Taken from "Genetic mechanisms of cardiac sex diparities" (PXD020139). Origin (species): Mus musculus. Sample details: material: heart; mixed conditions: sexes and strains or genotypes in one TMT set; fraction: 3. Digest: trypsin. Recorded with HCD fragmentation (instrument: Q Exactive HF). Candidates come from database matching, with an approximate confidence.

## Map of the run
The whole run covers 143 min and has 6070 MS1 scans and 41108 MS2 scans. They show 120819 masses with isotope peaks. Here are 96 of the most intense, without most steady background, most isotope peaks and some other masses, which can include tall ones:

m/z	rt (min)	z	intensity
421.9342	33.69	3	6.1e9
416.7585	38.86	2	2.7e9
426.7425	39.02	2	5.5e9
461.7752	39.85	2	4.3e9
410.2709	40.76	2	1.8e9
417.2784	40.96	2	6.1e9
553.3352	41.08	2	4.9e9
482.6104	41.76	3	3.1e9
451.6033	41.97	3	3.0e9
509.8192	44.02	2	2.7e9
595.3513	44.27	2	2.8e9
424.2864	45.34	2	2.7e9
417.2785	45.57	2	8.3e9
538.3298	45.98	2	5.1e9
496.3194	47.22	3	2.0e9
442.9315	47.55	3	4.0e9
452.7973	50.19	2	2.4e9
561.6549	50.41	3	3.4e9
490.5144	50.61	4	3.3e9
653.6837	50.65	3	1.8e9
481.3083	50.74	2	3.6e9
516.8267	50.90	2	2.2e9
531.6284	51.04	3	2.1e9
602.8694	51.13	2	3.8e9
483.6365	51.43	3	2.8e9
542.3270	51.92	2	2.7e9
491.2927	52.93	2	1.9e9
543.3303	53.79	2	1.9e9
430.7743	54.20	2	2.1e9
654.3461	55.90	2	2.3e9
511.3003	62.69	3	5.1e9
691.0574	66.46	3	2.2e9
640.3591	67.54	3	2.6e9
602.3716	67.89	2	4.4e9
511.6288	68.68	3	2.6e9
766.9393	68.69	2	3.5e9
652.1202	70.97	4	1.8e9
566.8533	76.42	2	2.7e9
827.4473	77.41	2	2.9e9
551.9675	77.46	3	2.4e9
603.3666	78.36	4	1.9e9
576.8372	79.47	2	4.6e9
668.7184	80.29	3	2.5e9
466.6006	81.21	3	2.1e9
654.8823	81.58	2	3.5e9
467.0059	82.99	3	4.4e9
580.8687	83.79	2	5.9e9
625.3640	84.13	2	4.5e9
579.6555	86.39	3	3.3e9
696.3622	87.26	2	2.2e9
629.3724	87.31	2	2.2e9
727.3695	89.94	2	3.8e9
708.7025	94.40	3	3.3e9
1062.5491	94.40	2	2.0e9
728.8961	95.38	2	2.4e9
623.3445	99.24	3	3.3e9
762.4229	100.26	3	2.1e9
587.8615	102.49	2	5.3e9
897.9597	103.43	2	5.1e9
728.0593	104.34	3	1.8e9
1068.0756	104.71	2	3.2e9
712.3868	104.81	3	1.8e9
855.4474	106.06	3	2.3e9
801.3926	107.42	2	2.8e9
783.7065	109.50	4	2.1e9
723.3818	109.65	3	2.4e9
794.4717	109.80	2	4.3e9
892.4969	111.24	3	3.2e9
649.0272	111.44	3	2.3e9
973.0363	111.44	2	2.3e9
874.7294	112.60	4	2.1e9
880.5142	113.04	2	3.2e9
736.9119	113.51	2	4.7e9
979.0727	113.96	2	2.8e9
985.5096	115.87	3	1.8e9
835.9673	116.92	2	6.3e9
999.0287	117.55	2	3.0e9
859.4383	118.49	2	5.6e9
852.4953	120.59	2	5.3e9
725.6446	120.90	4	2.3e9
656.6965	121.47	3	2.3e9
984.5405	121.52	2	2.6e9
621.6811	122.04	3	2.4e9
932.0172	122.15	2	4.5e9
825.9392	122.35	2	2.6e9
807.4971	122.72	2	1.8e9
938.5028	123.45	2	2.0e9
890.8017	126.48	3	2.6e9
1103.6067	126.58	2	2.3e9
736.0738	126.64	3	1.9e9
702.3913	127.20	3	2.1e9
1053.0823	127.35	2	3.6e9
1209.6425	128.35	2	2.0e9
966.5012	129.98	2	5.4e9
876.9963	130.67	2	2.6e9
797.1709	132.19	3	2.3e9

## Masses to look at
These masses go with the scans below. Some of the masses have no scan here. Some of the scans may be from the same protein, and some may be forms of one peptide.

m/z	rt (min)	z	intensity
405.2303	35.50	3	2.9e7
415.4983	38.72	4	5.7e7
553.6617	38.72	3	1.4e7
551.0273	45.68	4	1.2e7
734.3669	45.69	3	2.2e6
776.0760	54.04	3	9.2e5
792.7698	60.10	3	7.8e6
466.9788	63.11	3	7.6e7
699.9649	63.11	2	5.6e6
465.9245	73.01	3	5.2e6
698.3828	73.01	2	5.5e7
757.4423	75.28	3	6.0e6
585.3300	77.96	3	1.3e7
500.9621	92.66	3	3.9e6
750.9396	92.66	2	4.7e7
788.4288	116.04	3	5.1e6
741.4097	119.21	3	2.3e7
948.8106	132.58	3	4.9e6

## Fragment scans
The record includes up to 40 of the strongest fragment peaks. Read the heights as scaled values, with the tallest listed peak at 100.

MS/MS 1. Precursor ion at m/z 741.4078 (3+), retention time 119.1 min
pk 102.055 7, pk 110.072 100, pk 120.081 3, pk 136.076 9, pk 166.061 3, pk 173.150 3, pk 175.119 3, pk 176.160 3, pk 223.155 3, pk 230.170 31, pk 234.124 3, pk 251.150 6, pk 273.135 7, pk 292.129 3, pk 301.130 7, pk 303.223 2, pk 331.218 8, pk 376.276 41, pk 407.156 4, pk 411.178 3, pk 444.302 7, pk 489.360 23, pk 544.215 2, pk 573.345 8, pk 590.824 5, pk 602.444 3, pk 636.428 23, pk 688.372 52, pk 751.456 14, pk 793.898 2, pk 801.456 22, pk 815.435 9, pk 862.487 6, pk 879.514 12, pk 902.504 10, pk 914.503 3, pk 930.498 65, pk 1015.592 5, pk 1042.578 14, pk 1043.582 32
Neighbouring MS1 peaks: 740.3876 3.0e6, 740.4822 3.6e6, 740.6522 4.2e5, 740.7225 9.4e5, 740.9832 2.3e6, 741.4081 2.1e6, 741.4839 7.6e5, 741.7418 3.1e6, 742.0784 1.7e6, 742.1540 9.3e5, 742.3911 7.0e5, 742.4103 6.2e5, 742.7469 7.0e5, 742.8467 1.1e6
Best hit: [+229.1629]-TIEDLELHYQDFIK[+229.1629] [99%]
From: Desmoplakin (Dsp, E9Q557)
Marked peaks:
* 102.055 = Imm-E
* 110.072 = Imm-H
* 120.081 = Imm-F
* 136.076 = Imm-Y
* 223.155 = int LH-CO
* 230.170 = intact tag
* 251.150 = int LH
* 273.135 = int HY-CO
* 292.129 = int YQ
* 301.130 = int HY
* 303.223 = a1
* 331.218 = b1
* 376.276 = y1
* 407.156 = int YQD
* 444.302 = b2
* 489.360 = y2
* 544.215 = int HYQD
* 573.345 = b3
* 590.824 = b8(2+)
* 636.428 = y3
* 688.372 = b4
* 751.456 = y4
* 793.898 = b11(2+)
* 801.456 = b5
* 862.487 = y5-NH3
* 879.514 = y5
* 902.504 = a6
* 930.498 = b6
* 1015.592 = a7
* 1042.578 = y6
* 1043.582 = b7

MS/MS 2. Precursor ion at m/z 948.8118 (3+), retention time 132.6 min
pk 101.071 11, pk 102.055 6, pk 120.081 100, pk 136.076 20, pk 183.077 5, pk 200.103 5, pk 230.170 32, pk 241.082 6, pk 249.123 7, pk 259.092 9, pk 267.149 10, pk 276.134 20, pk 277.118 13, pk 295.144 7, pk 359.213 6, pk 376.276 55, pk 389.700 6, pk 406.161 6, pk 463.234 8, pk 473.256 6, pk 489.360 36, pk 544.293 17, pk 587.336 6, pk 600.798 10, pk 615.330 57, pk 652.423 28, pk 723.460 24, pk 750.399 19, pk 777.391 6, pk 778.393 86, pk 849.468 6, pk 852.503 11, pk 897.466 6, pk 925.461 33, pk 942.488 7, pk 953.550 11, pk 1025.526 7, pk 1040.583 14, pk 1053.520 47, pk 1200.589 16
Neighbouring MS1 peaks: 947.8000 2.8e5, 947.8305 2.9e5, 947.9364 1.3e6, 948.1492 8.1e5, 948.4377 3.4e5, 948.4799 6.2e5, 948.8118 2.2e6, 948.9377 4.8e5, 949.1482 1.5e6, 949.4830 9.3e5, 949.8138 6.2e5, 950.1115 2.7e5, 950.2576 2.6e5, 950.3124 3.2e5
Best hit: [+229.1629]-ENAAYFQFFEEAQSTEAYLK[+229.1629] [99%]
From: Desmoplakin (Dsp, E9Q557)
Marked peaks:
* 101.071 = Imm-Q
* 102.055 = Imm-E
* 120.081 = Imm-F
* 136.076 = Imm-Y
* 200.103 = int AQ
* 230.170 = intact tag
* 241.082 = int EE-H2O
* 249.123 = int FE-CO
* 259.092 = int EE
* 267.149 = int FF-CO
* 276.134 = int FQ
* 277.118 = int FE
* 295.144 = int FF
* 359.213 = b1
* 376.276 = y1
* 406.161 = int FEE
* 473.256 = b2
* 489.360 = y2
* 544.293 = b3
* 587.336 = a4
* 615.330 = b4
* 652.423 = y3
* 723.460 = y4
* 750.399 = a5
* 778.393 = b5
* 852.503 = y5
* 897.466 = a6
* 925.461 = b6
* 953.550 = y6
* 1025.526 = a7
* 1040.583 = y7
* 1053.520 = b7
* 1200.589 = b8

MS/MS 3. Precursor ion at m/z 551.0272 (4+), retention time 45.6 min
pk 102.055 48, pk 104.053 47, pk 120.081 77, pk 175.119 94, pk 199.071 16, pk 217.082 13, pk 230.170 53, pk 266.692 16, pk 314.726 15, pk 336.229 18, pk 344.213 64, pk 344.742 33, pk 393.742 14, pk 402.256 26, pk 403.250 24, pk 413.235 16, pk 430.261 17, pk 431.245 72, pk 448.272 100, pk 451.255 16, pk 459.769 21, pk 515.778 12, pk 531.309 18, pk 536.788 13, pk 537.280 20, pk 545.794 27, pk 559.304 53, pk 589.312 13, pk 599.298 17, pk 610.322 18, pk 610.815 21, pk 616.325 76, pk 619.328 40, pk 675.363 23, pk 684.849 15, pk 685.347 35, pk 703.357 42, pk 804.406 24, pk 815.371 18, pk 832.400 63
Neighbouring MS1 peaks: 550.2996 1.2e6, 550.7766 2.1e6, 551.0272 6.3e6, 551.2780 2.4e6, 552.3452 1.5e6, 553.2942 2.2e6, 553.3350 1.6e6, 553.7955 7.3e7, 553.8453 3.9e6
Best hit: [+229.1629]-NSQGSEMFGDDDK[+229.1629]RR isolated at M+1 [99%]
From: Desmoplakin (Dsp, E9Q557)
Marked peaks:
* 102.055 = Imm-E
* 104.053 = Imm-M
* 120.081 = Imm-F
* 175.119 = y1
* 199.071 = int SE-H2O
* 217.082 = int SE
* 230.170 = intact tag
* 336.229 = y3-NH3(2+)
* 344.213 = b1
* 344.742 = y3(2+)
* 393.742 = y4-NH3(2+)
* 402.256 = y4(2+)
* 403.250 = a2
* 413.235 = b2-H2O
* 431.245 = b2
* 451.255 = y5-NH3(2+)
* 459.769 = y5(2+)
* 531.309 = a3
* 536.788 = y7-H2O(2+)
* 537.280 = y7-NH3(2+)
* 545.794 = y7(2+)
* 559.304 = b3
* 599.298 = b4-NH3
* 610.322 = y8-H2O(2+)
* 610.815 = y8-NH3(2+)
* 616.325 = b4
* 619.328 = y8(2+)
* 675.363 = a5
* 684.849 = y9(2+)
* 685.347 = b5-H2O
* 703.357 = b5
* 804.406 = a6
* 815.371 = b6-NH3
* 832.400 = b6

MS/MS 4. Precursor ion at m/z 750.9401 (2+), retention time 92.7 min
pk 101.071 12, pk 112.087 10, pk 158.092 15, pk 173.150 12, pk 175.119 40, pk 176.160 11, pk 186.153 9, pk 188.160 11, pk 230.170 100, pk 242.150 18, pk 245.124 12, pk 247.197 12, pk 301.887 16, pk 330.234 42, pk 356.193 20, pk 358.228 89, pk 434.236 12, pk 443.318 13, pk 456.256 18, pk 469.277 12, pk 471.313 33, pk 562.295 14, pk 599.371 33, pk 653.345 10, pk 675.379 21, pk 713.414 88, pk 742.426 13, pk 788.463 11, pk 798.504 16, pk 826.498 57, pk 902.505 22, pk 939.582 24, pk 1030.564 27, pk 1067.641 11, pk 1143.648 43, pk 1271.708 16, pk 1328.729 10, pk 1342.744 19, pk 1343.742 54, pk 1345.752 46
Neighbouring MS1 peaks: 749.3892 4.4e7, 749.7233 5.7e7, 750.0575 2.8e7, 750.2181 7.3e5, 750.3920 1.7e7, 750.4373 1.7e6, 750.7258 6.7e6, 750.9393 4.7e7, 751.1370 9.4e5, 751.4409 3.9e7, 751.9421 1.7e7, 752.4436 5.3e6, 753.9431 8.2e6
Best hit: [+229.1629]-QLQNIIQATSR [99%]
From: Desmoplakin (Dsp, E9Q557)
Marked peaks:
* 101.071 = Imm-Q
* 112.087 = Imm-R-NH3
* 158.092 = y1-NH3
* 175.119 = y1
* 230.170 = intact tag
* 242.150 = int LQ
* 245.124 = y2-NH3
* 330.234 = a1
* 356.193 = int LQN
* 358.228 = b1
* 434.236 = y4
* 443.318 = a2
* 469.277 = int LQNI
* 471.313 = b2
* 562.295 = y5
* 599.371 = b3
* 675.379 = y6
* 713.414 = b4
* 742.426 = precursor-NH3(2+)
* 788.463 = y7
* 798.504 = a5
* 826.498 = b5
* 902.505 = y8
* 939.582 = b6
* 1030.564 = y9
* 1067.641 = b7
* 1143.648 = y10

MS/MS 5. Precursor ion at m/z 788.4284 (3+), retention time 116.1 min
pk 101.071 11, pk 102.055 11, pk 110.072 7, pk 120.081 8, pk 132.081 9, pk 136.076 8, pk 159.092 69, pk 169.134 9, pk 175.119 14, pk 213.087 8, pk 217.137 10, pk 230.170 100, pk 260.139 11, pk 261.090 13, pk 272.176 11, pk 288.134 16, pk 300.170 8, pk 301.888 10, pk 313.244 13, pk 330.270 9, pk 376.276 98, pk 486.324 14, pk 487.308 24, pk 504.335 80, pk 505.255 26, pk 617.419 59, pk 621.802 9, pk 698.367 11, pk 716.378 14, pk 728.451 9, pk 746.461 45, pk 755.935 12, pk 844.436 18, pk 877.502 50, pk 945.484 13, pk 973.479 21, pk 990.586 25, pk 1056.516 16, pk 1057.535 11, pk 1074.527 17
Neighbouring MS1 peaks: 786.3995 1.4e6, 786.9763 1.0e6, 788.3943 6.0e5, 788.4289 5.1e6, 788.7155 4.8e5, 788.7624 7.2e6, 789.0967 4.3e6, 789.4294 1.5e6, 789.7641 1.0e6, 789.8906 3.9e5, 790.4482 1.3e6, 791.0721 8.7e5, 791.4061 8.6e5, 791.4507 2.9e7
Best hit: ENDK[+229.1629]QETWLLMELQK[+229.1629] [99%]
From: Desmoplakin (Dsp, E9Q557)
Marked peaks:
* 101.071 = Imm-Q
* 102.055 = a1
* 159.092 = Imm-W
* 230.170 = intact tag
* 260.139 = int TW-CO
* 261.090 = int ME
* 272.176 = int WL-CO
* 288.134 = int TW
* 300.170 = int WL
* 376.276 = y1
* 486.324 = y2-H2O
* 487.308 = y2-NH3
* 504.335 = y2
* 617.419 = y3
* 621.802 = b8-H2O(2+)
* 698.367 = b4-H2O
* 716.378 = b4
* 728.451 = y4-H2O
* 746.461 = y4
* 844.436 = b5
* 877.502 = y5
* 945.484 = a6
* 973.479 = b6
* 990.586 = y6
* 1056.516 = b7-H2O
* 1074.527 = b7

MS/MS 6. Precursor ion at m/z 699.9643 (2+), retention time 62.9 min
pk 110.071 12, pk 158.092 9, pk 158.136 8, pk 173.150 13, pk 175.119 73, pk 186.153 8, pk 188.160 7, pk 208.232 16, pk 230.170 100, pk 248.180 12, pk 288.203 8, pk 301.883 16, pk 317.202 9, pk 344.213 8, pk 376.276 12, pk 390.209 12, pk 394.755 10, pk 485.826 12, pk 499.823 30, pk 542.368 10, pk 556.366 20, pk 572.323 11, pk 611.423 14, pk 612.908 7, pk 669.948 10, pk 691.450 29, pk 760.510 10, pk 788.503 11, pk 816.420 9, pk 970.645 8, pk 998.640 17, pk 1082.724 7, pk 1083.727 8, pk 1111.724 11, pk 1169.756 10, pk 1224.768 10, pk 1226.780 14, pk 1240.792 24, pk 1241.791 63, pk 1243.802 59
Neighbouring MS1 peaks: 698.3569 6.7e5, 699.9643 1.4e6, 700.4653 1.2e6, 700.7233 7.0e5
Best hit: [+229.1629]-SNK[+229.1629]PIILR [98%]
From: Desmoplakin (Dsp, E9Q557)
Marked peaks:
* 158.092 = y1-NH3
* 175.119 = y1
* 230.170 = intact tag
* 288.203 = y2
* 317.202 = b1
* 499.823 = b5(2+)
* 556.366 = b6(2+)
* 611.423 = y5
* 612.908 = b7(2+)
* 691.450 = precursor-NH3(2+)
* 760.510 = a3
* 788.503 = b3
* 970.645 = a5
* 998.640 = b5
* 1082.724 = y7
* 1083.727 = a6
* 1111.724 = b6

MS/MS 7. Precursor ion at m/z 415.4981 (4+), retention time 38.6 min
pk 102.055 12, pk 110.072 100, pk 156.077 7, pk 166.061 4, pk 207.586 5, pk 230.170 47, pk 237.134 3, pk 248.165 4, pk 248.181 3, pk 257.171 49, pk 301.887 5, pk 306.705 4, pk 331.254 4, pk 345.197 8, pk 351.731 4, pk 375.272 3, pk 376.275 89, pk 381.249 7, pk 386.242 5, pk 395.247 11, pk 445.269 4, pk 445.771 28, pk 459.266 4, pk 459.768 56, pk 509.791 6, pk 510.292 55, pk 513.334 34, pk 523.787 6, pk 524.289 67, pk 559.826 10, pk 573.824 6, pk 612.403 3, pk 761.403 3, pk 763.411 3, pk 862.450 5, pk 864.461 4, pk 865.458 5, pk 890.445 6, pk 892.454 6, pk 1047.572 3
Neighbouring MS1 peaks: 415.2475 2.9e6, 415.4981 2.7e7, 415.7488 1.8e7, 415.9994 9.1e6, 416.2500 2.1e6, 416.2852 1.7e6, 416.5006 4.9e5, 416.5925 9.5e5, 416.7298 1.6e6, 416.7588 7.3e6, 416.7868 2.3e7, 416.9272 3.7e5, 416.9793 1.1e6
Best hit: [+229.1629]-DK[+229.1629]SEEVHK[+229.1629] [99%]
From: Desmoplakin (Dsp, E9Q557)
Marked peaks:
* 102.055 = Imm-E
* 110.072 = Imm-H
* 230.170 = intact tag
* 237.134 = int VH
* 257.171 = y2(2+)
* 306.705 = y3(2+)
* 345.197 = b1
* 351.731 = b2(2+)
* 376.275 = y1
* 386.242 = b3-H2O(2+)
* 395.247 = b3(2+)
* 459.768 = b4(2+)
* 513.334 = y2
* 524.289 = b5(2+)
* 573.824 = b6(2+)
* 612.403 = y3
* 1047.572 = b5

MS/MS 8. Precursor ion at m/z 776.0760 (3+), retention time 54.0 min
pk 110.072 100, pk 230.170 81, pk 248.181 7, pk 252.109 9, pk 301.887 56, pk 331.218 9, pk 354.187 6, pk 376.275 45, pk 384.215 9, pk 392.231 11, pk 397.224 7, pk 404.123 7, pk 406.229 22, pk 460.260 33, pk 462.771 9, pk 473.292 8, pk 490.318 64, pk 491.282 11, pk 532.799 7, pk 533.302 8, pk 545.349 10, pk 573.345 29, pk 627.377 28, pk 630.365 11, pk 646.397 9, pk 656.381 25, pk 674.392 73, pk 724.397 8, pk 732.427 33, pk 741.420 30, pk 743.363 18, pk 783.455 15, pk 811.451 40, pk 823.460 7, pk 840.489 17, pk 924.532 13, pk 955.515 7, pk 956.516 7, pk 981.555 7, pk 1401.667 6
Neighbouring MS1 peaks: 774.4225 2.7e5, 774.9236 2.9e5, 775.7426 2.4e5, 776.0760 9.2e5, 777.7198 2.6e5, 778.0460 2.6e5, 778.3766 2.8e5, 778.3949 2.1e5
Best hit: [+229.1629]-TEITHLGTC[+57.0215]QDVNHNK[+229.1629] isolated at M+1 [99%]
From: Desmoplakin (Dsp, E9Q557)
Marked peaks:
* 110.072 = Imm-H
* 230.170 = intact tag
* 252.109 = int NH
* 331.218 = b1
* 376.275 = y1
* 397.224 = b5-H2O(2+)
* 404.123 = int C[+57.0215]QD
* 406.229 = b5(2+)
* 460.260 = b2
* 462.771 = b6(2+)
* 473.292 = y2-NH3
* 490.318 = y2
* 491.282 = b7(2+)
* 532.799 = b8-H2O(2+)
* 533.302 = b8-H2O(2+) iso1
* 545.349 = a3
* 573.345 = b3
* 627.377 = y3
* 646.397 = a4
* 656.381 = b4-H2O
* 674.392 = b4
* 724.397 = y4-NH3
* 741.420 = y4
* 743.363 = b11(2+)
* 783.455 = a5
* 811.451 = b5
* 823.460 = y5-NH3
* 840.489 = y5
* 924.532 = b6
* 955.515 = y6
* 956.516 = y6 iso1
* 981.555 = b7
* 1401.667 = y10

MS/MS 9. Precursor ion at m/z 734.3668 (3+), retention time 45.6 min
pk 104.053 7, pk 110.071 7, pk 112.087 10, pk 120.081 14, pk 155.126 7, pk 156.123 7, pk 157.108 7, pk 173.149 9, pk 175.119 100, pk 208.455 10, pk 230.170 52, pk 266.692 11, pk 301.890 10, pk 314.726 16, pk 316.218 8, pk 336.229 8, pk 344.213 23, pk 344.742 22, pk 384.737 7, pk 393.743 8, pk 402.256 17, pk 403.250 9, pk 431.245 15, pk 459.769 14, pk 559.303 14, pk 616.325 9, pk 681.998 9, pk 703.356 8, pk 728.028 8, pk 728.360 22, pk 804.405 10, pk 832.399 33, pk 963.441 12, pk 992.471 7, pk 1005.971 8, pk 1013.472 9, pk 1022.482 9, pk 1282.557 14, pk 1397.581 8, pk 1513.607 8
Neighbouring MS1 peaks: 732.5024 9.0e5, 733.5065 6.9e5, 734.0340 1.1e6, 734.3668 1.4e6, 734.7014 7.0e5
Best hit: [+229.1629]-NSQGSEMFGDDDK[+229.1629]RR isolated at M+1 [99%]
From: Desmoplakin (Dsp, E9Q557)
Marked peaks:
* 104.053 = Imm-M
* 112.087 = Imm-R-NH3
* 120.081 = Imm-F
* 157.108 = y1-H2O
* 175.119 = y1
* 230.170 = intact tag
* 316.218 = a1
* 336.229 = y3-NH3(2+)
* 344.213 = b1
* 344.742 = y3(2+)
* 393.743 = y4-NH3(2+)
* 402.256 = y4(2+)
* 403.250 = a2
* 431.245 = b2
* 459.769 = y5(2+)
* 559.303 = b3
* 616.325 = b4
* 703.356 = b5
* 728.028 = precursor-H2O(3+)
* 728.360 = precursor-NH3(3+)
* 804.405 = a6
* 832.399 = b6
* 963.441 = b7
* 1282.557 = b10
* 1397.581 = b11

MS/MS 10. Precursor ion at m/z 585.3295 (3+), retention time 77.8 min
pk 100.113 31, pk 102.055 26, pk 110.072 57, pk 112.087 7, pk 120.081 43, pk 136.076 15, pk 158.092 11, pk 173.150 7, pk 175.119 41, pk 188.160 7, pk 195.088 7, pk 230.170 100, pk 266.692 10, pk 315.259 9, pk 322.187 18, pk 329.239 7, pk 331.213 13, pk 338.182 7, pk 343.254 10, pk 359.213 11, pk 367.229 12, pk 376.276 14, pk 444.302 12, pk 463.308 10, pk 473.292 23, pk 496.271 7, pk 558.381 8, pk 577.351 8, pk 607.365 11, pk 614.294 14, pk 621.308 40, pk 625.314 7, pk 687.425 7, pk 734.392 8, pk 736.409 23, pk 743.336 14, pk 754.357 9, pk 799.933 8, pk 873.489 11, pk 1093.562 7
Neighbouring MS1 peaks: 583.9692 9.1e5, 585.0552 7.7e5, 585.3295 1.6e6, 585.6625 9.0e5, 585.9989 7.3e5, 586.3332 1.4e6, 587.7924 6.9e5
Best hit: [+229.1629]-LTYEIEDEK[+229.1629]R [99%]
From: Desmoplakin (Dsp, E9Q557)
Marked peaks:
* 102.055 = Imm-E
* 112.087 = Imm-R-NH3
* 136.076 = Imm-Y
* 158.092 = y1-NH3
* 175.119 = y1
* 230.170 = intact tag
* 266.692 = y2(2+)
* 315.259 = a1
* 331.213 = y3(2+)
* 343.254 = b1
* 444.302 = b2
* 607.365 = b3
* 736.409 = b4
* 1093.562 = b7
Probable second peptide in the scan: [+229.1629]-VSGLTEGHEYEFR/3 at m/z 584.96, with y2 322.187, b3 473.292, y4 614.294, b5 687.425, y5 743.336, b7 873.489

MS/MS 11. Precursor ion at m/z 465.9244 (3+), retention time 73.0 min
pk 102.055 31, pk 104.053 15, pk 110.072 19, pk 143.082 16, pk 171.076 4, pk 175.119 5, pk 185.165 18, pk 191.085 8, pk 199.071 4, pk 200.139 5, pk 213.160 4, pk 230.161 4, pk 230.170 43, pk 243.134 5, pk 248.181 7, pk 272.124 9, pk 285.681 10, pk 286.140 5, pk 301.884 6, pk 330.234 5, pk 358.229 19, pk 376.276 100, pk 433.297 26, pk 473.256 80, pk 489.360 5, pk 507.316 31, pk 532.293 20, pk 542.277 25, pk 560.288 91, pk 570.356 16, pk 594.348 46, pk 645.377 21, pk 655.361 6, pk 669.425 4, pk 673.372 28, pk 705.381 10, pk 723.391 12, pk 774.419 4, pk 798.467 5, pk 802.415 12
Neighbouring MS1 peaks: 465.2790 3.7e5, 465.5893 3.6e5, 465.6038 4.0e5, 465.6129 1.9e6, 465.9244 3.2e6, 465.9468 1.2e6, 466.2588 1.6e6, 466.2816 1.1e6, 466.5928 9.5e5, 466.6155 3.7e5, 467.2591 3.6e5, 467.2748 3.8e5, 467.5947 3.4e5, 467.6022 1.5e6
Best hit: [+229.1629]-QDSLESMK[+229.1629] [99%]
From: Desmoplakin (Dsp, E9Q557)
Marked peaks:
* 102.055 = Imm-E
* 104.053 = Imm-M
* 230.170 = intact tag
* 243.134 = int LE
* 330.234 = a1
* 358.229 = b1
* 376.276 = y1
* 473.256 = b2
* 507.316 = y2
* 532.293 = a3
* 542.277 = b3-H2O
* 560.288 = b3
* 594.348 = y3
* 645.377 = a4
* 655.361 = b4-H2O
* 673.372 = b4
* 705.381 = y4-H2O
* 723.391 = y4
* 774.419 = a5
* 802.415 = b5

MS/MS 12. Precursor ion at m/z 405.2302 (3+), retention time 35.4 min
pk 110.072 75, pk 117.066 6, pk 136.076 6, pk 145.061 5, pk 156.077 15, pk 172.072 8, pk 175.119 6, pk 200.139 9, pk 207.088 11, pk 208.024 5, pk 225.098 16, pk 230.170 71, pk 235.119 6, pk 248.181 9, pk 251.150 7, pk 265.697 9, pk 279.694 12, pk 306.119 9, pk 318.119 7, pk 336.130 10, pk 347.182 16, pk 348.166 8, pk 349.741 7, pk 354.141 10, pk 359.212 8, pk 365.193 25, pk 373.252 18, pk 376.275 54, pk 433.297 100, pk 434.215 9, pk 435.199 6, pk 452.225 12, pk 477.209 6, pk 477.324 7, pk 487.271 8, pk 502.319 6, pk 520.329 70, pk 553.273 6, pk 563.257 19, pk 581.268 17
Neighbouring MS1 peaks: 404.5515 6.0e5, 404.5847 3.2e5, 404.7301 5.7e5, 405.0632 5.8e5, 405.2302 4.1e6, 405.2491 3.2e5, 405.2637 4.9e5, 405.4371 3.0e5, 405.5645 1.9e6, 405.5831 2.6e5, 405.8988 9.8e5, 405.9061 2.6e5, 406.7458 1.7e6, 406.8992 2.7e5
Best hit: NLHSEISGK[+229.1629] [99%]
From: Desmoplakin (Dsp, E9Q557)
Marked peaks:
* 110.072 = Imm-H
* 117.066 = int SG-CO
* 145.061 = int SG
* 200.139 = a2
* 207.088 = int HS-H2O
* 225.098 = int HS
* 230.170 = intact tag
* 251.150 = int LH
* 336.130 = int HSE-H2O
* 347.182 = b3-H2O
* 348.166 = b3-NH3
* 354.141 = int HSE
* 365.193 = b3
* 376.275 = y1
* 433.297 = y2
* 434.215 = b4-H2O
* 435.199 = b4-NH3
* 452.225 = b4
* 502.319 = y3-H2O
* 520.329 = y3
* 553.273 = a5
* 563.257 = b5-H2O
* 581.268 = b5

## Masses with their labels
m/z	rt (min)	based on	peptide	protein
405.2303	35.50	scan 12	NLHSEISGK[+229.1629]	Dsp
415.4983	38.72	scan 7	[+229.1629]-DK[+229.1629]SEEVHK[+229.1629]	Dsp
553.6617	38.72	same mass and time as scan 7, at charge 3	[+229.1629]-DK[+229.1629]SEEVHK[+229.1629]	Dsp
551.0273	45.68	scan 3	[+229.1629]-NSQGSEMFGDDDK[+229.1629]RR isolated at M+1	Dsp
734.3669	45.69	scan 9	[+229.1629]-NSQGSEMFGDDDK[+229.1629]RR isolated at M+1	Dsp
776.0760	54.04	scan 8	[+229.1629]-TEITHLGTC[+57.0215]QDVNHNK[+229.1629] isolated at M+1	Dsp
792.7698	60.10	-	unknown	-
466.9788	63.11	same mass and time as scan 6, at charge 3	[+229.1629]-SNK[+229.1629]PIILR	Dsp
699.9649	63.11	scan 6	[+229.1629]-SNK[+229.1629]PIILR	Dsp
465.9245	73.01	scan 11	[+229.1629]-QDSLESMK[+229.1629]	Dsp
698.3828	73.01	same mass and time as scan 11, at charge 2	[+229.1629]-QDSLESMK[+229.1629]	Dsp
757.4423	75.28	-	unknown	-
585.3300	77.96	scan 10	[+229.1629]-LTYEIEDEK[+229.1629]R	Dsp
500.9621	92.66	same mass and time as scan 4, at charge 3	[+229.1629]-QLQNIIQATSR	Dsp
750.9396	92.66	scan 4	[+229.1629]-QLQNIIQATSR	Dsp
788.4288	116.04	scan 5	ENDK[+229.1629]QETWLLMELQK[+229.1629]	Dsp
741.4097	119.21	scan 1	[+229.1629]-TIEDLELHYQDFIK[+229.1629]	Dsp
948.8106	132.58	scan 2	[+229.1629]-ENAAYFQFFEEAQSTEAYLK[+229.1629]	Dsp

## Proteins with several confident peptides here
- Scans 1, 2, 3, 4, 5, 6, 7, 8, 9, 10, 11 and 12: 11 peptides of Desmoplakin (Dsp, E9Q557). These scans cover residues 283-293, 386-405, 469-476, 591-619, 650-665, 672-686, 921-928, 944-952, 954-961 and 1126-1135 of its 2883 residues.